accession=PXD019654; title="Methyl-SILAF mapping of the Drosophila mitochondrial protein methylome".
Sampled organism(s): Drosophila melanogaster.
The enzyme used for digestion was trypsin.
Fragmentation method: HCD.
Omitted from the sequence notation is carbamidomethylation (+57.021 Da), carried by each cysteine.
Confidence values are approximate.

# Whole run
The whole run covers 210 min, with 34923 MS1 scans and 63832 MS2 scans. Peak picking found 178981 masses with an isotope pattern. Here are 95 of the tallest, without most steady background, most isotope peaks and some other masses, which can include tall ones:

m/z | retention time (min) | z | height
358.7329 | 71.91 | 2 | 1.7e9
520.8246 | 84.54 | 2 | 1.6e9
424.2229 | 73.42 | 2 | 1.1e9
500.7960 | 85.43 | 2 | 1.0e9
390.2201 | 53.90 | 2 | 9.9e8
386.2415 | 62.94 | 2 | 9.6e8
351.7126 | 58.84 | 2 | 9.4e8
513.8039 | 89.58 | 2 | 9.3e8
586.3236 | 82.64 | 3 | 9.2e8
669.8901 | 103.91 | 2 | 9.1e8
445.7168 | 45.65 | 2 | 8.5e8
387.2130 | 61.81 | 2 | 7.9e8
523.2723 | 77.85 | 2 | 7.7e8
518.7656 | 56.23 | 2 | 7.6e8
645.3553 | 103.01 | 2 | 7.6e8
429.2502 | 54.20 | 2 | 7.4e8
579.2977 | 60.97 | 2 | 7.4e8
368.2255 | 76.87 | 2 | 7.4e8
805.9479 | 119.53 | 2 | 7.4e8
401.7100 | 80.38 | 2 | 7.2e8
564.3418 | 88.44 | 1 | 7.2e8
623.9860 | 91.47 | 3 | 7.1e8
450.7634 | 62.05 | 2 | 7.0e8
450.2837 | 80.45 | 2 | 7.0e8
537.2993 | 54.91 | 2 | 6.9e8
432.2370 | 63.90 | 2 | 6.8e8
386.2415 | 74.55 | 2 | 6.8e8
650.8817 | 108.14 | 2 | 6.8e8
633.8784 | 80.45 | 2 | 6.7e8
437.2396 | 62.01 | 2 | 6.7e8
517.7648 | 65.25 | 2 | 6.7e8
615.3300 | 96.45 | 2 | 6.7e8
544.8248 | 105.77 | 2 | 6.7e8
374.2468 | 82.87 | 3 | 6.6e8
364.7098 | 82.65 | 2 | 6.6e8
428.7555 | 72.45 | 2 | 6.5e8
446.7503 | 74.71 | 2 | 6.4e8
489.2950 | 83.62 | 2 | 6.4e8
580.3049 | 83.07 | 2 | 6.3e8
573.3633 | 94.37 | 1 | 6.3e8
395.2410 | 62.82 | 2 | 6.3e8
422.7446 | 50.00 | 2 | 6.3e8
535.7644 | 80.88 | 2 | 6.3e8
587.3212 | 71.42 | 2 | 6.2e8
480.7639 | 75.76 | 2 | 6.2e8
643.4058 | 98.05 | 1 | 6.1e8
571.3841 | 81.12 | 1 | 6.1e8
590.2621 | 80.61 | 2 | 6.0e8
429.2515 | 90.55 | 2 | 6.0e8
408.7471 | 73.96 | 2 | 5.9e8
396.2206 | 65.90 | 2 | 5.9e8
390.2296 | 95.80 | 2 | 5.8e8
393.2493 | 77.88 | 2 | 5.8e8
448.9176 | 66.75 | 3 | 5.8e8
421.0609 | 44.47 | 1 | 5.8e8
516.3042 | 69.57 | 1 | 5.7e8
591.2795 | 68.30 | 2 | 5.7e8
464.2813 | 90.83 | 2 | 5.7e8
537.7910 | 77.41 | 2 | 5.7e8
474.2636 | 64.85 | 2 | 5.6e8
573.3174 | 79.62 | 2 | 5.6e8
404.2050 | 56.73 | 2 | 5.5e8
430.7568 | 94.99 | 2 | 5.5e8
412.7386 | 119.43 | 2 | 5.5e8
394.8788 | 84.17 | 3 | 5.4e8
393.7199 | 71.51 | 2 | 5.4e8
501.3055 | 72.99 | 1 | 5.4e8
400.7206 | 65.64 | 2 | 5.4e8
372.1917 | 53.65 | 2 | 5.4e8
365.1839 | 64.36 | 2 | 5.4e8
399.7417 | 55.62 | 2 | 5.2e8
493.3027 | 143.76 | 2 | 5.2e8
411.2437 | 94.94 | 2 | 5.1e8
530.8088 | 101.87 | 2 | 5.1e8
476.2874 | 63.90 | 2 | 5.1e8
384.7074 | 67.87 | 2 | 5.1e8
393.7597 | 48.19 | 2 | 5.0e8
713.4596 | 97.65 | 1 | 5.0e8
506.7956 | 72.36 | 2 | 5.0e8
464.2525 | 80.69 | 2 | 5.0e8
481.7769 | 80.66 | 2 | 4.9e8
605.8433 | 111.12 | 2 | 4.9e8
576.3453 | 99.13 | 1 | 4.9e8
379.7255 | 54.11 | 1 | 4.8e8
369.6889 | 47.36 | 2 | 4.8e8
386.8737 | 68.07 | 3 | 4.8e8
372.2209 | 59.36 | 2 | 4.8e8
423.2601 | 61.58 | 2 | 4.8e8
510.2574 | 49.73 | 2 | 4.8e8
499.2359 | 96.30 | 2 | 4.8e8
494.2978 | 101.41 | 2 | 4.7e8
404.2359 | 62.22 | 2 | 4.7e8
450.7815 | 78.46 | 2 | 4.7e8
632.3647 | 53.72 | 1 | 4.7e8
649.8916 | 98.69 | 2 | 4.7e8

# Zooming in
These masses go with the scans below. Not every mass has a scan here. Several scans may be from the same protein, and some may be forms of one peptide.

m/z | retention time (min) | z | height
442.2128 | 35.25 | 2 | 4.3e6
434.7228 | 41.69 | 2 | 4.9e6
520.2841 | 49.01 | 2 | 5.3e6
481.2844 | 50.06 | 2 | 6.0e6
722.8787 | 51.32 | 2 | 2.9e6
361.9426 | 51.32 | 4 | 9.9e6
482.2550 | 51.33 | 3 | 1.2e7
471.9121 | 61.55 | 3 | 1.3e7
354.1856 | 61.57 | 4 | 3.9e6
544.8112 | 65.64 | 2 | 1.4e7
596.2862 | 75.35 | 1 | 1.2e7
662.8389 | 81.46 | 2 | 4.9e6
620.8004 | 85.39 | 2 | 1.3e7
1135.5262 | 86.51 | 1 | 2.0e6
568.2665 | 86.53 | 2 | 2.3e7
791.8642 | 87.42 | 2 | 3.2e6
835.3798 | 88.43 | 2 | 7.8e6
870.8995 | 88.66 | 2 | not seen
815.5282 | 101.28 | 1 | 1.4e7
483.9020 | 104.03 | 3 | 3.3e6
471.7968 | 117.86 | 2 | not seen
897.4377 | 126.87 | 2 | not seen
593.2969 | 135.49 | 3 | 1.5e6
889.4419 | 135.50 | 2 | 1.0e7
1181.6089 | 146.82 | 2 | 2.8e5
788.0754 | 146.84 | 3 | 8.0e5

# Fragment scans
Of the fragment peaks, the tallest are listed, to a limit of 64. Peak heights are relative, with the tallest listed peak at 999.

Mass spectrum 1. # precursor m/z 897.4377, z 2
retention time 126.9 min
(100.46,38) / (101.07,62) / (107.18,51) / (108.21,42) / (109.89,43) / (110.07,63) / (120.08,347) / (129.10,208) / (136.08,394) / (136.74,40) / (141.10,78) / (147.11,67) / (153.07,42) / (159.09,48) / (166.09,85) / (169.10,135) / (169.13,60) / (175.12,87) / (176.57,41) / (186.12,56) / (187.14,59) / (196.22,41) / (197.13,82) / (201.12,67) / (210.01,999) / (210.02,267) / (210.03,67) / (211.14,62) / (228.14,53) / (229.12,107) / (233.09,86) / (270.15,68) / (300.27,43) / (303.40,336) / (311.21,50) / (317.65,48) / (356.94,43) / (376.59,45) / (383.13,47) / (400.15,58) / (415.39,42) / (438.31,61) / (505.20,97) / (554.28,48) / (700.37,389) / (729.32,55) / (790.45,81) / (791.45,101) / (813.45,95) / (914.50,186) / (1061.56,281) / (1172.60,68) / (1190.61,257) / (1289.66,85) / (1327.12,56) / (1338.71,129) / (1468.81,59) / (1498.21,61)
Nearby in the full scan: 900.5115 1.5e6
Annotation: 175.12: y1; 700.37: y6; 813.45: y7; 914.50: y8; 1061.56: y9; 1190.61: y10; 1289.66: y11; 229.12: b2; 505.20: b4; 1172.60: y10-H2O; 201.12: a2; 120.08: imm. F
Peptide: LDEM[Oxidation]VEFTLPGLEER, 99%

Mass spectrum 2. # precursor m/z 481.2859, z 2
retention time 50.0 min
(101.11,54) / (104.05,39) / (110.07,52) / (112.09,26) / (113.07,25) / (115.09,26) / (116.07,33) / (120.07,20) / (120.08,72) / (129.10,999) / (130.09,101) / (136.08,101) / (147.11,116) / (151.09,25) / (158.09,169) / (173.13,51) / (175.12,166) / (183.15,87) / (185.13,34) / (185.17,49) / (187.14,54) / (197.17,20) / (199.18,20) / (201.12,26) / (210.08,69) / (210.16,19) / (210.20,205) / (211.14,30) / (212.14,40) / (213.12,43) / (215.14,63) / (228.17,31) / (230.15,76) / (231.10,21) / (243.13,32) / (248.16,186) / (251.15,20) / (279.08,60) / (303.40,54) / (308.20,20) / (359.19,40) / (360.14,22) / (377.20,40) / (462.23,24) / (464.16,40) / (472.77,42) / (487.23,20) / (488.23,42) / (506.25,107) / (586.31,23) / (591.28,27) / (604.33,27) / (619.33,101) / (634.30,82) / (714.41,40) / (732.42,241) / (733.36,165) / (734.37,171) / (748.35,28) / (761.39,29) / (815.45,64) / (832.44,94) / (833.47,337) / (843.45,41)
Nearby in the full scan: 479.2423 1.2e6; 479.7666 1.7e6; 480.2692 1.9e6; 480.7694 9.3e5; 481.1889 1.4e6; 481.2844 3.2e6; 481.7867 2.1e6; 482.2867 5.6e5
Annotation: 147.11: y1; 248.16: y2; 377.20: y3; 506.25: y4; 619.33: y5; 732.42: y6; 833.47: y7; 230.15: b2; 714.41: b6; 815.45: b7; 129.10: y1-H2O; 130.09: y1-NH3; 359.19: y3-H2O; 488.23: y4-H2O; 212.14: b2-H2O; 213.12: b2-NH3; 101.11: a1; 472.77: precursor-NH3(2+); 360.14: int(EET)
Peptide: KTLIEETK, 99%

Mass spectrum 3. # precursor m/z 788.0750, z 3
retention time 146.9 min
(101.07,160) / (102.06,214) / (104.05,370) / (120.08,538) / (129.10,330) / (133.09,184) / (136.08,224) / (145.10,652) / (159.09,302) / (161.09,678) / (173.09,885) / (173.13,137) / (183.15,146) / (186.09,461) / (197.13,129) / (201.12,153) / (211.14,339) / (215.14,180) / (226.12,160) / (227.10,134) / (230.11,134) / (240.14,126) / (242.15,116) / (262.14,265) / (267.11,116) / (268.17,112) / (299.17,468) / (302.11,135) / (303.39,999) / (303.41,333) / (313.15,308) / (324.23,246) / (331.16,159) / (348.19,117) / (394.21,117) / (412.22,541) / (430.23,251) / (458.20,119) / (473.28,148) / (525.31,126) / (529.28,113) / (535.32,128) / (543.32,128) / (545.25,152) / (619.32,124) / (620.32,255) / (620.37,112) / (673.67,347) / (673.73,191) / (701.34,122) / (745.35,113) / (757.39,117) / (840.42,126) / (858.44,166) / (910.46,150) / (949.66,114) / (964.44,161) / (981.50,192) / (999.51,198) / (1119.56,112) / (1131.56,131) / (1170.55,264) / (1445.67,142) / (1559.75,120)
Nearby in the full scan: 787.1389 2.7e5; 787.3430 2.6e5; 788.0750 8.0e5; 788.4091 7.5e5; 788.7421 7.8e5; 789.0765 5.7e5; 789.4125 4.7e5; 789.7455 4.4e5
Annotation: 161.09: y2; 262.14: y3; 1119.56: y10; 910.46: y18(2+); 173.09: b2; 230.11: b3; 331.16: b4; 430.23: b5; 543.32: b6; 999.51: b12; 313.15: b4-H2O; 412.22: b5-H2O; 525.31: b6-H2O; 981.50: b12-H2O; 145.10: a2; 186.09: int(GAG); 242.15: int(IGA); 299.17: int(IGAG); 529.28: int(WDKV); 102.06: imm. E; 104.05: imm. M; 159.09: imm. W
Peptide: TAGTVIGAGAEAMLTDWDKVLTAA, 90%

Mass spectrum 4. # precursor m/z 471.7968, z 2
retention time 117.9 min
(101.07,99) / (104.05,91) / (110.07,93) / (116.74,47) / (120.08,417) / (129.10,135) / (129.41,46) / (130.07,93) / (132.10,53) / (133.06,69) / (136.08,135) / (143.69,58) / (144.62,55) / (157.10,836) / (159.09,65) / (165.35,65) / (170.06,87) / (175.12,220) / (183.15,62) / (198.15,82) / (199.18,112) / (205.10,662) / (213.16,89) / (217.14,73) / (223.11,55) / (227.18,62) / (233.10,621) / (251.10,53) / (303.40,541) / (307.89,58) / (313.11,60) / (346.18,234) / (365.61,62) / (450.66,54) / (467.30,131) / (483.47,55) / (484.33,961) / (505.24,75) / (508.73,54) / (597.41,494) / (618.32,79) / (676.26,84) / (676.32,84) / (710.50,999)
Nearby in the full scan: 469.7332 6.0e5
Annotation: 175.12: y1; 484.33: y4; 597.41: y5; 710.50: y6; 233.10: b2; 346.18: b3; 467.30: y4-NH3; 205.10: a2; 199.18: int(LL-CO); 213.16: int(LV); 227.18: int(LL); 104.05: imm. M
Peptide: TMLLPLVR, 95%

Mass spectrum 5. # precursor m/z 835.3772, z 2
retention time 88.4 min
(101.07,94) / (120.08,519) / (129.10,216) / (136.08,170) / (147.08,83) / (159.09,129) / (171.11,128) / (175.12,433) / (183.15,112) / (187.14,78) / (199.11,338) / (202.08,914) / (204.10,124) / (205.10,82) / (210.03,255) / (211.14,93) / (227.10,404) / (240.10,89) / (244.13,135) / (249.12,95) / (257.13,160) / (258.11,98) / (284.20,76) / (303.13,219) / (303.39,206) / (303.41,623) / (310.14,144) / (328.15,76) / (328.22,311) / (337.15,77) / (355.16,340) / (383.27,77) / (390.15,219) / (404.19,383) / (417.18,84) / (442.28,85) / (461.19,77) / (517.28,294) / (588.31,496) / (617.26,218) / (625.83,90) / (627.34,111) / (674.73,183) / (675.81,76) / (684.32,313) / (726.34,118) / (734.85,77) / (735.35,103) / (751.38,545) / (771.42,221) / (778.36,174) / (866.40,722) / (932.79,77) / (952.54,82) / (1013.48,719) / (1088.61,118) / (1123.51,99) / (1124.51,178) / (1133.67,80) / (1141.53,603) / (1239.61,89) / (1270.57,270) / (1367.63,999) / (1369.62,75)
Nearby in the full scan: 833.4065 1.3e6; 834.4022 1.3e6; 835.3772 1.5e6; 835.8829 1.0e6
Annotation: 175.12: y1; 404.19: y3; 517.28: y4; 588.31: y5; 751.38: y6; 866.40: y7; 1013.48: y8; 1141.53: y9; 1270.57: y10; 1367.63: y11; 684.32: y11(2+); 734.85: y12(2+); 202.08: b2; 303.13: b3; 1123.51: y9-H2O; 1124.51: y9-NH3; 675.81: y11-NH3(2+); 171.11: int(TP-CO); 199.11: int(TP); 227.10: int(PE); 240.10: int(EQ-H2O); 258.11: int(EQ); 310.14: int(TPE-H2O); 328.15: int(TPE); 337.15: int(PEQ-H2O); 355.16: int(PEQ); 617.26: int(PEQFD); 101.07: imm. Q; 120.08: imm. F; 136.08: imm. Y; 735.35: y12(2+)+i
Peptide: SNTPEQFDYAINDR, 99%

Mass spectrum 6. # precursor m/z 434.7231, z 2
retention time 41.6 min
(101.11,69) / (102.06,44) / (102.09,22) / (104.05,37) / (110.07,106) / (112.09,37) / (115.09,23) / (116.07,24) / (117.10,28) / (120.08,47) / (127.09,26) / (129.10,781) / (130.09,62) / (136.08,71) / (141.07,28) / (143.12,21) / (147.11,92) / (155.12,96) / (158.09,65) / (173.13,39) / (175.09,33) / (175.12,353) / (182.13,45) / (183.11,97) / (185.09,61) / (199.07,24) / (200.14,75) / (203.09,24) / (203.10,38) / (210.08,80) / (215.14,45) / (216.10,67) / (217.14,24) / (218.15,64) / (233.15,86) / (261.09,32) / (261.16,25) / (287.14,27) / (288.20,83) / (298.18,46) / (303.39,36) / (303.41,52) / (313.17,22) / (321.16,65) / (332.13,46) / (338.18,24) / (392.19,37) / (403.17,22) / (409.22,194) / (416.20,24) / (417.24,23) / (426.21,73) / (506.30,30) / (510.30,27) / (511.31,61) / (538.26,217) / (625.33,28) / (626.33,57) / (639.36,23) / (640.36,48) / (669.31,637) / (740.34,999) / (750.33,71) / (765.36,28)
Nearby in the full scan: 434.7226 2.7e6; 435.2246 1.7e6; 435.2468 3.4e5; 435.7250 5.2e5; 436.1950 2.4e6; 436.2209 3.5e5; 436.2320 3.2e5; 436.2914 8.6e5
Annotation: 175.12: y1; 338.18: y2; 409.22: y3; 538.26: y4; 669.31: y5; 740.34: y6; 200.14: b2; 158.09: y1-NH3; 321.16: y2-NH3; 392.19: y3-NH3; 182.13: b2-H2O; 183.11: b2-NH3; 313.17: b3-H2O; 101.11: a1; 426.21: precursor-NH3(2+); 175.09: int(AM-CO); 203.09: int(AM); 261.09: int(ME); 332.13: int(AME); 403.17: int(AMEA); 102.06: imm. E; 104.05: imm. M; 112.09: imm. R-NH3; 136.08: imm. Y
Peptide: KAMEAYR, 99%

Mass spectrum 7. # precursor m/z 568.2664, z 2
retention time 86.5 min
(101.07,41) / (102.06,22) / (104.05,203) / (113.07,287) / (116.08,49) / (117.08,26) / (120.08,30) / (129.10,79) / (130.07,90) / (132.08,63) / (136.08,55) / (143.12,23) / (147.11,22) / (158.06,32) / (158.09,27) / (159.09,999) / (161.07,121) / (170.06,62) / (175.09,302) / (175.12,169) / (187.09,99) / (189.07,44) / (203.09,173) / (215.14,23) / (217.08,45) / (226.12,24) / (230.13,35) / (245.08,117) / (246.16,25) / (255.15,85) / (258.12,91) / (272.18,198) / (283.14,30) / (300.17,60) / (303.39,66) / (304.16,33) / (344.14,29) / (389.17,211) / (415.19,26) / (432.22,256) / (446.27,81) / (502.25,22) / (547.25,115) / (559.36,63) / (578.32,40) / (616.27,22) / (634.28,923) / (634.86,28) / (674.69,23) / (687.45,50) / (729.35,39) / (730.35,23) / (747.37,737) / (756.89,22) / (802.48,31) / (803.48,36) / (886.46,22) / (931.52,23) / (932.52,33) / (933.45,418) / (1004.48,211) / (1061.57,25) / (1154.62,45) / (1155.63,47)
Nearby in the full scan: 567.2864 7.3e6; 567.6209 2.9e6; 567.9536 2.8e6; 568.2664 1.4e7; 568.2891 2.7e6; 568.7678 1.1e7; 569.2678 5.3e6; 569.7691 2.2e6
Annotation: 175.12: y1; 304.16: y2; 432.22: y3; 547.25: y4; 634.28: y5; 747.37: y6; 933.45: y7; 1004.48: y8; 203.09: b2; 389.17: b3; 502.25: b4; 158.09: y1-NH3; 415.19: y3-NH3; 616.27: y5-H2O; 729.35: y6-H2O; 730.35: y6-NH3; 175.09: a2; 230.13: int(AW-CO); 258.12: int(AW); 272.18: int(WL-CO); 300.17: int(WL); 101.07: imm. Q; 102.06: imm. E; 104.05: imm. M; 159.09: imm. W
Peptide: MAWLSDQER, 99%

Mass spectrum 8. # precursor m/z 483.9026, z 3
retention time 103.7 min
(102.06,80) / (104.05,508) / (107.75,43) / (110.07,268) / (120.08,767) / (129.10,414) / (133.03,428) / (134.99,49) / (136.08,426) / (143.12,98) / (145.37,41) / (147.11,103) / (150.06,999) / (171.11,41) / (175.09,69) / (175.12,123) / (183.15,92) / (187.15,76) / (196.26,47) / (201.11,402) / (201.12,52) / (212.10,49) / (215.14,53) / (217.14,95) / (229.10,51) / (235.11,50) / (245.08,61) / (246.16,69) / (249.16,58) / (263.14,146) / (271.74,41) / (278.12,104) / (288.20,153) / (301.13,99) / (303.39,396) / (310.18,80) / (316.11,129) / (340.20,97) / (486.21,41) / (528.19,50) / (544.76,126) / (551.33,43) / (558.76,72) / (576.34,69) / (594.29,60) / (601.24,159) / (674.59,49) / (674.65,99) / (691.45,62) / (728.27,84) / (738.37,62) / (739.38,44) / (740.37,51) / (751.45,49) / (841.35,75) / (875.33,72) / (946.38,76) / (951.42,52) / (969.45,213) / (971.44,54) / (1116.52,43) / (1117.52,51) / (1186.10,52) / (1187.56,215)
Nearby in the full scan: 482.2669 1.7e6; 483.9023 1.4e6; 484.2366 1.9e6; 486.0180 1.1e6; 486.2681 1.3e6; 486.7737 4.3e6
Annotation: 150.06: y1; 263.14: y2; 969.45: b9; 1116.52: b10; 558.76: b10(2+); 1187.56: b11; 594.29: b11(2+); 102.06: imm. E; 104.05: imm. M; 110.07: imm. H; 120.08: imm. F; 1117.52: b10+i
Peptide: KLAEHSGMDFAIM, 75%

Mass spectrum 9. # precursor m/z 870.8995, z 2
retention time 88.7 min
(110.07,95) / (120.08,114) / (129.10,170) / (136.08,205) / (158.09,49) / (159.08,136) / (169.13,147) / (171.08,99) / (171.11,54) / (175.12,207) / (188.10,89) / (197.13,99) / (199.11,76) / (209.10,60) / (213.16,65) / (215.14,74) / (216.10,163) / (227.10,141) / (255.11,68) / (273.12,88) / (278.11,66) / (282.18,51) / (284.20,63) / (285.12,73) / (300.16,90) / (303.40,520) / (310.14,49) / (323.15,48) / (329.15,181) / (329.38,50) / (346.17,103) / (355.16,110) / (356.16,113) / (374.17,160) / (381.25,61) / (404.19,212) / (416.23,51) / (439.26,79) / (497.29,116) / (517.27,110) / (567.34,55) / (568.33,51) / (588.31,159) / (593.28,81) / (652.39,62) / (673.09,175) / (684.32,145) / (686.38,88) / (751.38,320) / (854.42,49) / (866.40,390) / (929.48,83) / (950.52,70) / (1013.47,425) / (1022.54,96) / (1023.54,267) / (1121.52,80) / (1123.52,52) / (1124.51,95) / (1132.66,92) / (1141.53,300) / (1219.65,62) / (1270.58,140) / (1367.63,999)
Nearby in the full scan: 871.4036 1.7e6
Relative to scan 5, the neutral mass is about 71.04 Da heavier. The peaks in common include scan 5's y5, y6, y7, y8, y9, y10, y11 and y11(2+). Shifted by that mass: that scan's b2 to 273.12 (b3 here), b3 to 374.17 (b4 here).
Annotation: 175.12: y1; 404.19: y3; 517.27: y4; 588.31: y5; 751.38: y6; 866.40: y7; 1013.47: y8; 1141.53: y9; 1270.58: y10; 1367.63: y11; 684.32: y11(2+); 159.08: b2; 273.12: b3; 374.17: b4; 158.09: y1-NH3; 1123.52: y9-H2O; 1124.51: y9-NH3; 255.11: b3-H2O; 356.16: b4-H2O; 346.17: a4; 171.11: int(TP-CO); 188.10: int(NT-CO); 199.11: int(TP); 216.10: int(NT); 227.10: int(PE); 355.16: int(PEQ); 120.08: imm. F; 136.08: imm. Y
Peptide: ASNTPEQFDYAINDR, 99%

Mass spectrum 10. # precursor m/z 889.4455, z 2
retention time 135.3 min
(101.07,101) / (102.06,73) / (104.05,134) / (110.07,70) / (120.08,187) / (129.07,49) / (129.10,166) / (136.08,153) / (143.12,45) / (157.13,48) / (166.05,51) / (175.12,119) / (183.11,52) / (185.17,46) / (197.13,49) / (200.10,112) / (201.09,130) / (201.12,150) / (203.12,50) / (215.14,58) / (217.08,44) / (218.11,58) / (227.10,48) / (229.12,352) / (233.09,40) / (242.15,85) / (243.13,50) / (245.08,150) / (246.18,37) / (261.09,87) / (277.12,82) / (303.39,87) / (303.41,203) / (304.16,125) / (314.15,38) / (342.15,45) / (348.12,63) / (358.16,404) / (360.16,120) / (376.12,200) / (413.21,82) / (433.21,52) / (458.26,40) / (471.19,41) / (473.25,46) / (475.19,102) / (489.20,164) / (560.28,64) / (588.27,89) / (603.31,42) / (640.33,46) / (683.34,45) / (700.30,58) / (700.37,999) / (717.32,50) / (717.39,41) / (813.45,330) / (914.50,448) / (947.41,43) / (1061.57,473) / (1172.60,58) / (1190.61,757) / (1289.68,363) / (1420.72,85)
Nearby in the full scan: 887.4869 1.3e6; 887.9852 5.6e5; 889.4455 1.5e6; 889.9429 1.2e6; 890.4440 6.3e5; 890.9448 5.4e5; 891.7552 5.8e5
Relative to scan 1, this peptide measures about 15.98 Da lighter. Shared peaks include scan 1's b2, y1, y6, y7, y8, y9, y10 and y11. Shifted by that mass: that scan's b4 to 489.20.
Annotation: 175.12: y1; 304.16: y2; 433.21: y3; 603.31: y5; 700.37: y6; 813.45: y7; 914.50: y8; 1061.57: y9; 1190.61: y10; 1289.68: y11; 1420.72: y12; 229.12: b2; 358.16: b3; 489.20: b4; 588.27: b5; 717.32: b6; 683.34: y6-NH3; 1172.60: y10-H2O; 471.19: b4-H2O; 201.12: a2; 560.28: a5; 197.13: int(TL-H2O); 215.14: int(TL); 217.08: int(DE-CO); 233.09: int(EM-CO); 243.13: int(LE); 245.08: int(DE); 261.09: int(EM); 277.12: int(EF); 342.15: int(EMV-H2O); 360.16: int(EMV); 376.12: int(DEM); 475.19: int(DEMV); 102.06: imm. E; 104.05: imm. M; 120.08: imm. F
Peptide: LDEMVEFTLPGLEER, 99%

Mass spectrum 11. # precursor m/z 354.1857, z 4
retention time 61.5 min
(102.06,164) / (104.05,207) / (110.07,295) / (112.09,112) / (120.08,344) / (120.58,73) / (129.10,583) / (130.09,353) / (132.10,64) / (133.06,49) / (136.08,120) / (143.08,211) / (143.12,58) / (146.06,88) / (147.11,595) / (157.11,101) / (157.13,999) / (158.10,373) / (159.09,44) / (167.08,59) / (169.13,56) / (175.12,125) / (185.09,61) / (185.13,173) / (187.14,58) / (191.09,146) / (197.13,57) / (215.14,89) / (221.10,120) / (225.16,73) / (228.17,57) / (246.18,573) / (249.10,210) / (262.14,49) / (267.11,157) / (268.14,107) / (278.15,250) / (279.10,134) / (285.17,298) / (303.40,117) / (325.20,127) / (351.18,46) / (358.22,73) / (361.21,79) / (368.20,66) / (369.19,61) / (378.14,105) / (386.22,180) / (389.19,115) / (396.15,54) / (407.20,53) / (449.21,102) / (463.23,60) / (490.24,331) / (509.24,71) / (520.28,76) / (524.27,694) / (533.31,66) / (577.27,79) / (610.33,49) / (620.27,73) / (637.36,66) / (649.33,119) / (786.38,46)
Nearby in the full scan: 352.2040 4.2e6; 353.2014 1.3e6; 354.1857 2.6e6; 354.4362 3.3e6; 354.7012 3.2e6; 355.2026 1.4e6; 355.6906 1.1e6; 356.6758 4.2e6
Annotation: 147.11: y1; 278.15: y2; 407.20: y3; 520.28: y4; 649.33: y5; 786.38: y6; 285.17: b2; 386.22: b3; 129.10: y1-H2O; 130.09: y1-NH3; 389.19: y3-H2O; 449.21: y7-H2O(2+); 268.14: b2-NH3; 368.20: b3-H2O; 369.19: b3-NH3; 610.33: b5-H2O; 358.22: a3; 378.14: int(EHE-H2O); 396.15: int(EHE); 509.24: int(IEHE); 102.06: imm. E; 104.05: imm. M; 110.07: imm. H; 112.09: imm. R-NH3
Peptide: RQTIEHEIEMK, 99%

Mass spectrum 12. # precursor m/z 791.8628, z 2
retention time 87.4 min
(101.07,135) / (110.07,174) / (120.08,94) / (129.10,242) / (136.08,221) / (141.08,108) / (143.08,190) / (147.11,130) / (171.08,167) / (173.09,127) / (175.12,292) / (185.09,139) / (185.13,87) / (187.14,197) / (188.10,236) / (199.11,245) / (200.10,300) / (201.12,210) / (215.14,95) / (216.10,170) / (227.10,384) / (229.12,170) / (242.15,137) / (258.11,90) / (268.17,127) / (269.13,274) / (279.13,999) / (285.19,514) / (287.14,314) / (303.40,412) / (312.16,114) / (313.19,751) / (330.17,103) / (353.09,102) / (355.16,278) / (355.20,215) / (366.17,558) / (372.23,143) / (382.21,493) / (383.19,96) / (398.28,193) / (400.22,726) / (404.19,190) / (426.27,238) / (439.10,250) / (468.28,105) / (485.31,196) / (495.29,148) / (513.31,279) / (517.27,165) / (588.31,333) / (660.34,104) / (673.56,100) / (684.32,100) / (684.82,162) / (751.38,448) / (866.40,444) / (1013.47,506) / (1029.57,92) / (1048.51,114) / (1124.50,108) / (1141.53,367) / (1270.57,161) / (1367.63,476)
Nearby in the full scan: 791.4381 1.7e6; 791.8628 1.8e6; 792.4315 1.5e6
Compared with scan 5, the neutral mass is about 87.03 Da lighter. Recurring here: that scan's y5, y6, y7, y8, y9, y10, y11 and y11(2+). Moved by the same mass: that scan's b3 to 216.10 (b2 here).
Annotation: 175.12: y1; 404.19: y3; 517.27: y4; 588.31: y5; 751.38: y6; 866.40: y7; 1013.47: y8; 1141.53: y9; 1270.57: y10; 1367.63: y11; 684.32: y11(2+); 216.10: b2; 1124.50: y9-NH3; 188.10: a2; 355.16: int(PEQ); 101.07: imm. Q; 120.08: imm. F; 136.08: imm. Y; 684.82: y11(2+)+i
Peptide: NTPEQFDYAINDR, 99%

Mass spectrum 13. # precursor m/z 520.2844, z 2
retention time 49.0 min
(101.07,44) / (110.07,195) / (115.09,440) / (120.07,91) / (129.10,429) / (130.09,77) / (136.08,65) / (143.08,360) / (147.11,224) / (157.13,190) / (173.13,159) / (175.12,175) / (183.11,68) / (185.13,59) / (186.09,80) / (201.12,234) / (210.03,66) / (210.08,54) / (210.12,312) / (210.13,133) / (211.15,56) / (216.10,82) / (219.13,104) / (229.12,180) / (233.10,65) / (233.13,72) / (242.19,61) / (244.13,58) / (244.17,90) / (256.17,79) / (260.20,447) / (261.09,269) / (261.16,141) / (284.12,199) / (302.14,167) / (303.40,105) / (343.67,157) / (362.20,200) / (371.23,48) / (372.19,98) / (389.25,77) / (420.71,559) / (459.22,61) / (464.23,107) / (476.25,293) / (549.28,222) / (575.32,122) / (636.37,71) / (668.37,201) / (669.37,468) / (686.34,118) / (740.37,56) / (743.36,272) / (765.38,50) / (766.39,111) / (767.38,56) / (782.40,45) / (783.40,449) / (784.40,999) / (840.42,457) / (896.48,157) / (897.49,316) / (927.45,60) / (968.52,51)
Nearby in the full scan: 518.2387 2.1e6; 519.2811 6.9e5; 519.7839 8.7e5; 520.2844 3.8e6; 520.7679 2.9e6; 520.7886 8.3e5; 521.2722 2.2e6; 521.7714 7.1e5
Annotation: 175.12: y1; 669.37: y5; 784.40: y6; 897.49: y7; 968.52: y8; 143.08: b2; 256.17: b3; 767.38: y6-NH3; 476.25: y8-NH3(2+); 115.09: a2; 136.08: imm. Y
Peptide: AALN[Deamidated]AFLYR, 99%

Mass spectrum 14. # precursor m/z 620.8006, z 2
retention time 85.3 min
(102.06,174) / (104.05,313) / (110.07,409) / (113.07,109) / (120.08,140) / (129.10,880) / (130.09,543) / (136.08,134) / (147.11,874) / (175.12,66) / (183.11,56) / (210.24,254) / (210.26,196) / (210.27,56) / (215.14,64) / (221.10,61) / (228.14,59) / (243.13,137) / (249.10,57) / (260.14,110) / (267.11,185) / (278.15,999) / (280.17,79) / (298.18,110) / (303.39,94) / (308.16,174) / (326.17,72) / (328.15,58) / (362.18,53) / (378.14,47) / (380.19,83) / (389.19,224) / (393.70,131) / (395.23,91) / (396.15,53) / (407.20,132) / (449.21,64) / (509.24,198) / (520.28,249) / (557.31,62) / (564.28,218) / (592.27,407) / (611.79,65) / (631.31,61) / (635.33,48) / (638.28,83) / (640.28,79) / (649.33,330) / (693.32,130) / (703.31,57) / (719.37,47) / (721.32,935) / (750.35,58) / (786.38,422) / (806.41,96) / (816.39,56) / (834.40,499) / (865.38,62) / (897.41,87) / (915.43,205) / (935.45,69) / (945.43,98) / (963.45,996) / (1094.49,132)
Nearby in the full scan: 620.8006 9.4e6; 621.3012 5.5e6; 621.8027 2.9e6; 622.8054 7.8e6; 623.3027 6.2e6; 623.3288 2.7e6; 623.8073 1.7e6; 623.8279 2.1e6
Against scan 11, this peptide measures about 173.13 Da lighter. The peaks in common include that scan's y1, y2, y3, y4, y5 and y6.
Annotation: 147.11: y1; 278.15: y2; 407.20: y3; 520.28: y4; 649.33: y5; 786.38: y6; 393.70: y6(2+); 915.43: y7; 326.17: b3; 592.27: b5; 721.32: b6; 834.40: b7; 963.45: b8; 1094.49: b9; 129.10: y1-H2O; 130.09: y1-NH3; 260.14: y2-H2O; 389.19: y3-H2O; 631.31: y5-H2O; 897.41: y7-H2O; 449.21: y7-H2O(2+); 308.16: b3-H2O; 703.31: b6-H2O; 816.39: b7-H2O; 945.43: b8-H2O; 298.18: a3; 564.28: a5; 693.32: a6; 806.41: a7; 935.45: a8; 611.79: precursor-H2O(2+); 215.14: int(TI); 243.13: int(IE); 249.10: int(EH-H2O); 267.11: int(EH); 362.18: int(IEH-H2O); 378.14: int(EHE-H2O); 380.19: int(IEH); 396.15: int(EHE); 509.24: int(IEHE); 102.06: imm. E; 104.05: imm. M; 110.07: imm. H
Peptide: [Gln->pyro-Glu]-QTIEHEIEMK, 99%

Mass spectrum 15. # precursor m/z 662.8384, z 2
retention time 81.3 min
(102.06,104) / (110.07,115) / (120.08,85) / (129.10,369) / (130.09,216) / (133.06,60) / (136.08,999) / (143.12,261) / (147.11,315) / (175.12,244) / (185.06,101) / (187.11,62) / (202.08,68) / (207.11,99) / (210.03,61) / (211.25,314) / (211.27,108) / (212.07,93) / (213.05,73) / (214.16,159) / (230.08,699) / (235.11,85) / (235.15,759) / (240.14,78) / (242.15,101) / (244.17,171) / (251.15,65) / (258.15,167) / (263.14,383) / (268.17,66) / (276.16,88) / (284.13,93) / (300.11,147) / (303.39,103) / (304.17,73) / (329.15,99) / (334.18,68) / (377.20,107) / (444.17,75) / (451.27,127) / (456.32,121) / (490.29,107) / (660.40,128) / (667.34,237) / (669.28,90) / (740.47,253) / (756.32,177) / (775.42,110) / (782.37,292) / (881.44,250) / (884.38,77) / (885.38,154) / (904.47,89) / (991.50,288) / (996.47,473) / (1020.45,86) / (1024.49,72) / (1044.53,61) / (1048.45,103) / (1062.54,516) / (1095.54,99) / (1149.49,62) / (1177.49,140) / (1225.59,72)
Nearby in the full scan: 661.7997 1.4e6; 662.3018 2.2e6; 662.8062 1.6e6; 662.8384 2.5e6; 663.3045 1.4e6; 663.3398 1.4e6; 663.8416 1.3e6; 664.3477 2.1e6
Annotation: 147.11: y1; 276.16: y2; 377.20: y3; 490.29: y4; 660.40: y6; 775.42: y7; 904.47: y8; 991.50: y9; 1062.54: y10; 1225.59: y11; 263.14: b2; 334.18: b3; 129.10: y1-H2O; 130.09: y1-NH3; 258.15: y2-H2O; 1044.53: y10-H2O; 235.15: a2; 102.06: imm. E; 136.08: imm. Y
Peptide: VYASEDGLLTEK, 99%

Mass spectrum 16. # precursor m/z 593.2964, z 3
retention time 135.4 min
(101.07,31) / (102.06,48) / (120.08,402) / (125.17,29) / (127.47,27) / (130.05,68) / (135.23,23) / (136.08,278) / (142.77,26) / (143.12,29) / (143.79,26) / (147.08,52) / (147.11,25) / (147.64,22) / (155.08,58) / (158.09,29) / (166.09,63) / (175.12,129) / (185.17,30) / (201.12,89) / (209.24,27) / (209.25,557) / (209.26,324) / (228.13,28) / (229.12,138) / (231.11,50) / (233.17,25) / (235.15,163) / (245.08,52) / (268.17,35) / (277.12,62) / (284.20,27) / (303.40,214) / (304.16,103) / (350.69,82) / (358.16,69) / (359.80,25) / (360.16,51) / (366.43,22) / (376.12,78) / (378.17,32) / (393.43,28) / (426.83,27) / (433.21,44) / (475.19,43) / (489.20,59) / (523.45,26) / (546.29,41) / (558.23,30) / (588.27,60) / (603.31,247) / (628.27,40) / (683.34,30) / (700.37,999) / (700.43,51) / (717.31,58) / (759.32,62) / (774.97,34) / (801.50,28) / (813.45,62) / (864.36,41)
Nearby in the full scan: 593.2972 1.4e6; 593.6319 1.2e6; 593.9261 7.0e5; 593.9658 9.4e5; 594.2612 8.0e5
Same neutral mass as scan 10, at another charge and at about the same time. Recurring here: scan 10's b5, b6, y1, y2, y3, y5, y6 and y7.
Annotation: 175.12: y1; 304.16: y2; 433.21: y3; 546.29: y4; 603.31: y5; 700.37: y6; 350.69: y6(2+); 813.45: y7; 229.12: b2; 358.16: b3; 489.20: b4; 588.27: b5; 717.31: b6; 158.09: y1-NH3; 683.34: y6-NH3; 201.12: a2; 155.08: int(PG); 245.08: int(DE); 268.17: int(LPG); 277.12: int(EF); 360.16: int(EMV); 376.12: int(DEM); 378.17: int(EFT); 475.19: int(DEMV); 102.06: imm. E; 120.08: imm. F
Peptide: LDEMVEFTLPGLEER, 99%

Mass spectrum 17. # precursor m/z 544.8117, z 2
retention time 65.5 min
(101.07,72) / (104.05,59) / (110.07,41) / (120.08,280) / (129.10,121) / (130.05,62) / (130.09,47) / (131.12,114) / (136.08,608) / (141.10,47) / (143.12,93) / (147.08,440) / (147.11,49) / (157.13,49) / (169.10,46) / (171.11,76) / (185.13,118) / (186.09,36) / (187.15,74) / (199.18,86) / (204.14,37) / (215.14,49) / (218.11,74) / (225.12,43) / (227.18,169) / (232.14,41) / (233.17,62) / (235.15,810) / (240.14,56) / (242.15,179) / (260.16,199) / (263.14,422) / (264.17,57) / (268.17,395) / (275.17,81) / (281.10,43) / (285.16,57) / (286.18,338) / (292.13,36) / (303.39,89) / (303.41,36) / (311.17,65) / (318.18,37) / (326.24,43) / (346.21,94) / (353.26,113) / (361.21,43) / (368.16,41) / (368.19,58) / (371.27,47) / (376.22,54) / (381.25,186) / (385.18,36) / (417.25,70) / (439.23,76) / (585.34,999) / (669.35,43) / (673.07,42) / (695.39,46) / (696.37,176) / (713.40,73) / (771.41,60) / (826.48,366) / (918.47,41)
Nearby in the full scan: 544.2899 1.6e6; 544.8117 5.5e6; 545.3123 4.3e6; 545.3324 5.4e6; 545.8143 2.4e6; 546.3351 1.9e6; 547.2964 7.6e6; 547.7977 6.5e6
Annotation: 147.11: y1; 275.17: y3; 346.21: y4; 417.25: y5; 585.34: y7; 713.40: y8; 826.48: y9; 263.14: b2; 376.22: b3; 129.10: y1-H2O; 130.09: y1-NH3; 696.37: y8-NH3; 235.15: a2; 141.10: int(PA-CO); 169.10: int(PA); 240.14: int(PAA); 242.15: int(LQ); 311.17: int(PAAA); 368.19: int(QPAA); 439.23: int(PAAAGA); 101.07: imm. Q; 136.08: imm. Y
Peptide: YVLQPAAAGAK, 99%

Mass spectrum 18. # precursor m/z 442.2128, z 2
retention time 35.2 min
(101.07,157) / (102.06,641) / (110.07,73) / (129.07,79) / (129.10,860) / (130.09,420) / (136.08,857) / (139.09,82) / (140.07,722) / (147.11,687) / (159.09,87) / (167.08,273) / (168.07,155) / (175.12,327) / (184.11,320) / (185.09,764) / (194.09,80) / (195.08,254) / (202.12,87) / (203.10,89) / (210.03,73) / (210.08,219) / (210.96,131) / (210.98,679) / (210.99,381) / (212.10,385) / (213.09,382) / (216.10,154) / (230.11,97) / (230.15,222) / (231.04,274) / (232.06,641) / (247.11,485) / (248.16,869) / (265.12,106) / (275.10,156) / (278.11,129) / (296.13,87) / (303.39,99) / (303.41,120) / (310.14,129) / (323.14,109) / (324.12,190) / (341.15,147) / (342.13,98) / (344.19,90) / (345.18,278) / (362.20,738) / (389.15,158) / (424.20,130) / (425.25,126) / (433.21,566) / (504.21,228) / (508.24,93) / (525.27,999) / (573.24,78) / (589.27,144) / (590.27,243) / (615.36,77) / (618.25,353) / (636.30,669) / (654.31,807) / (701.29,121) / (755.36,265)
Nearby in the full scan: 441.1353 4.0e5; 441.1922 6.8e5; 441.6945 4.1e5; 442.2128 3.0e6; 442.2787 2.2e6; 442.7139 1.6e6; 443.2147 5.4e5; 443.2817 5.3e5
Annotation: 147.11: y1; 248.16: y2; 362.20: y3; 525.27: y4; 654.31: y5; 755.36: y6; 230.11: b2; 129.10: y1-H2O; 130.09: y1-NH3; 230.15: y2-H2O; 344.19: y3-H2O; 345.18: y3-NH3; 508.24: y4-NH3; 636.30: y5-H2O; 212.10: b2-H2O; 213.09: b2-NH3; 341.15: b3-H2O; 342.13: b3-NH3; 504.21: b4-H2O; 618.25: b5-H2O; 101.07: a1; 202.12: a2; 433.21: precursor-H2O(2+); 216.10: int(NT); 278.11: int(YN); 102.06: imm. E; 136.08: imm. Y
Peptide: QTEYNTK, 99%

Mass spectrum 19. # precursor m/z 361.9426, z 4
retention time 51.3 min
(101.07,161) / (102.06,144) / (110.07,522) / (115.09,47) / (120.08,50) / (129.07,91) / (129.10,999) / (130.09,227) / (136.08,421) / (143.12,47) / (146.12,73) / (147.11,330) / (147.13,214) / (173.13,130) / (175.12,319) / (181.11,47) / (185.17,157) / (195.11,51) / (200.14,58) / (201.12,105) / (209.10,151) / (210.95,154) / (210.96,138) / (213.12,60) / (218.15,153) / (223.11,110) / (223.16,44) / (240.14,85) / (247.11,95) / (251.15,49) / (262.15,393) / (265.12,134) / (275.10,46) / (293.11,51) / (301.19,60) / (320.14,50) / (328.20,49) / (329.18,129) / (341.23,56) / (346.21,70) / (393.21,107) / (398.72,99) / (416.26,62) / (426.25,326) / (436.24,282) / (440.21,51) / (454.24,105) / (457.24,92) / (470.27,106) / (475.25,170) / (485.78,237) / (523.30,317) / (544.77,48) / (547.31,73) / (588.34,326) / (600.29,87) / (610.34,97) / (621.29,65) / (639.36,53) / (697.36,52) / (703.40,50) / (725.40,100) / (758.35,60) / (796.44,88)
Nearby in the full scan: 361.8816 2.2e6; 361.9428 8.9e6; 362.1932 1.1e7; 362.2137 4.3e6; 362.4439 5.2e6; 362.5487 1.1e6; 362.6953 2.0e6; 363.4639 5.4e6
Annotation: 147.11: y1; 218.15: y2; 346.21: y3; 475.25: y4; 588.34: y5; 725.40: y6; 796.44: y7; 398.72: y7(2+); 544.77: y9(2+); 129.10: y1-H2O; 130.09: y1-NH3; 200.14: y2-H2O; 201.12: y2-NH3; 328.20: y3-H2O; 329.18: y3-NH3; 457.24: y4-H2O; 454.24: y8-H2O(2+); 600.29: y10-H2O(2+); 101.07: imm. Q; 102.06: imm. E; 110.07: imm. H; 136.08: imm. Y
Peptide: VKEYEAHIEQAK, 99%

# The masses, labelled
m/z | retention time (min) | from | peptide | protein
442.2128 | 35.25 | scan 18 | QTEYNTK | bor
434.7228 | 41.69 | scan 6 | KAMEAYR | bor
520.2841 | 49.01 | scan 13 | AALN[Deamidated]AFLYR | bor
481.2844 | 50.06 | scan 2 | KTLIEETK | bor
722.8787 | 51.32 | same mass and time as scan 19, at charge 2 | VKEYEAHIEQAK | bor
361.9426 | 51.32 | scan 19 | VKEYEAHIEQAK | bor
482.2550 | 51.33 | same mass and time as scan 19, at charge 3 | VKEYEAHIEQAK | bor
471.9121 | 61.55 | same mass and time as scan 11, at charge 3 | RQTIEHEIEMK | bor
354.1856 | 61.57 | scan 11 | RQTIEHEIEMK | bor
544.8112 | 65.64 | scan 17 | YVLQPAAAGAK | bor
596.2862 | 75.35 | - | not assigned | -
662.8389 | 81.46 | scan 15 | VYASEDGLLTEK | bor
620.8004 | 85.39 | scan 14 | [Gln->pyro-Glu]-QTIEHEIEMK | bor
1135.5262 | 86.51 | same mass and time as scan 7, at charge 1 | MAWLSDQER | bor
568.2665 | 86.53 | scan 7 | MAWLSDQER | bor
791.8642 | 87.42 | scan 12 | NTPEQFDYAINDR | bor
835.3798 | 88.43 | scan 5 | SNTPEQFDYAINDR | bor
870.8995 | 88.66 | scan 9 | ASNTPEQFDYAINDR | bor
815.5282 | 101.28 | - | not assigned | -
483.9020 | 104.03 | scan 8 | KLAEHSGMDFAIM (uncertain) | bor, if the peptide is right
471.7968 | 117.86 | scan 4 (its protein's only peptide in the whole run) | TMLLPLVR | PGS1 (rests on one peptide)
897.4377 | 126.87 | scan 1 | LDEM[Oxidation]VEFTLPGLEER | bor
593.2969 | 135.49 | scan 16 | LDEMVEFTLPGLEER | bor
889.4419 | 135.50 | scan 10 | LDEMVEFTLPGLEER | bor
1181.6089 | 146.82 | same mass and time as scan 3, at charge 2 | TAGTVIGAGAEAMLTDWDKVLTAA | bor
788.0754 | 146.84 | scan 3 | TAGTVIGAGAEAMLTDWDKVLTAA | bor

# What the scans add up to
- Scans 1, 2, 3, 5, 6, 7, 9, 10, 11, 12, 13, 14, 15, 16, 17, 18 and 19: 15 peptides of ATPase family AAA domain-containing protein 3A homolog (bor, Q9VEX6). These scans cover residues 49-55, 92-110, 123-130, 177-187, 234-257, 437-445, 458-487, 498-508, 547-558 and 575-583 of its 604 residues. Scan 8 may belong here too.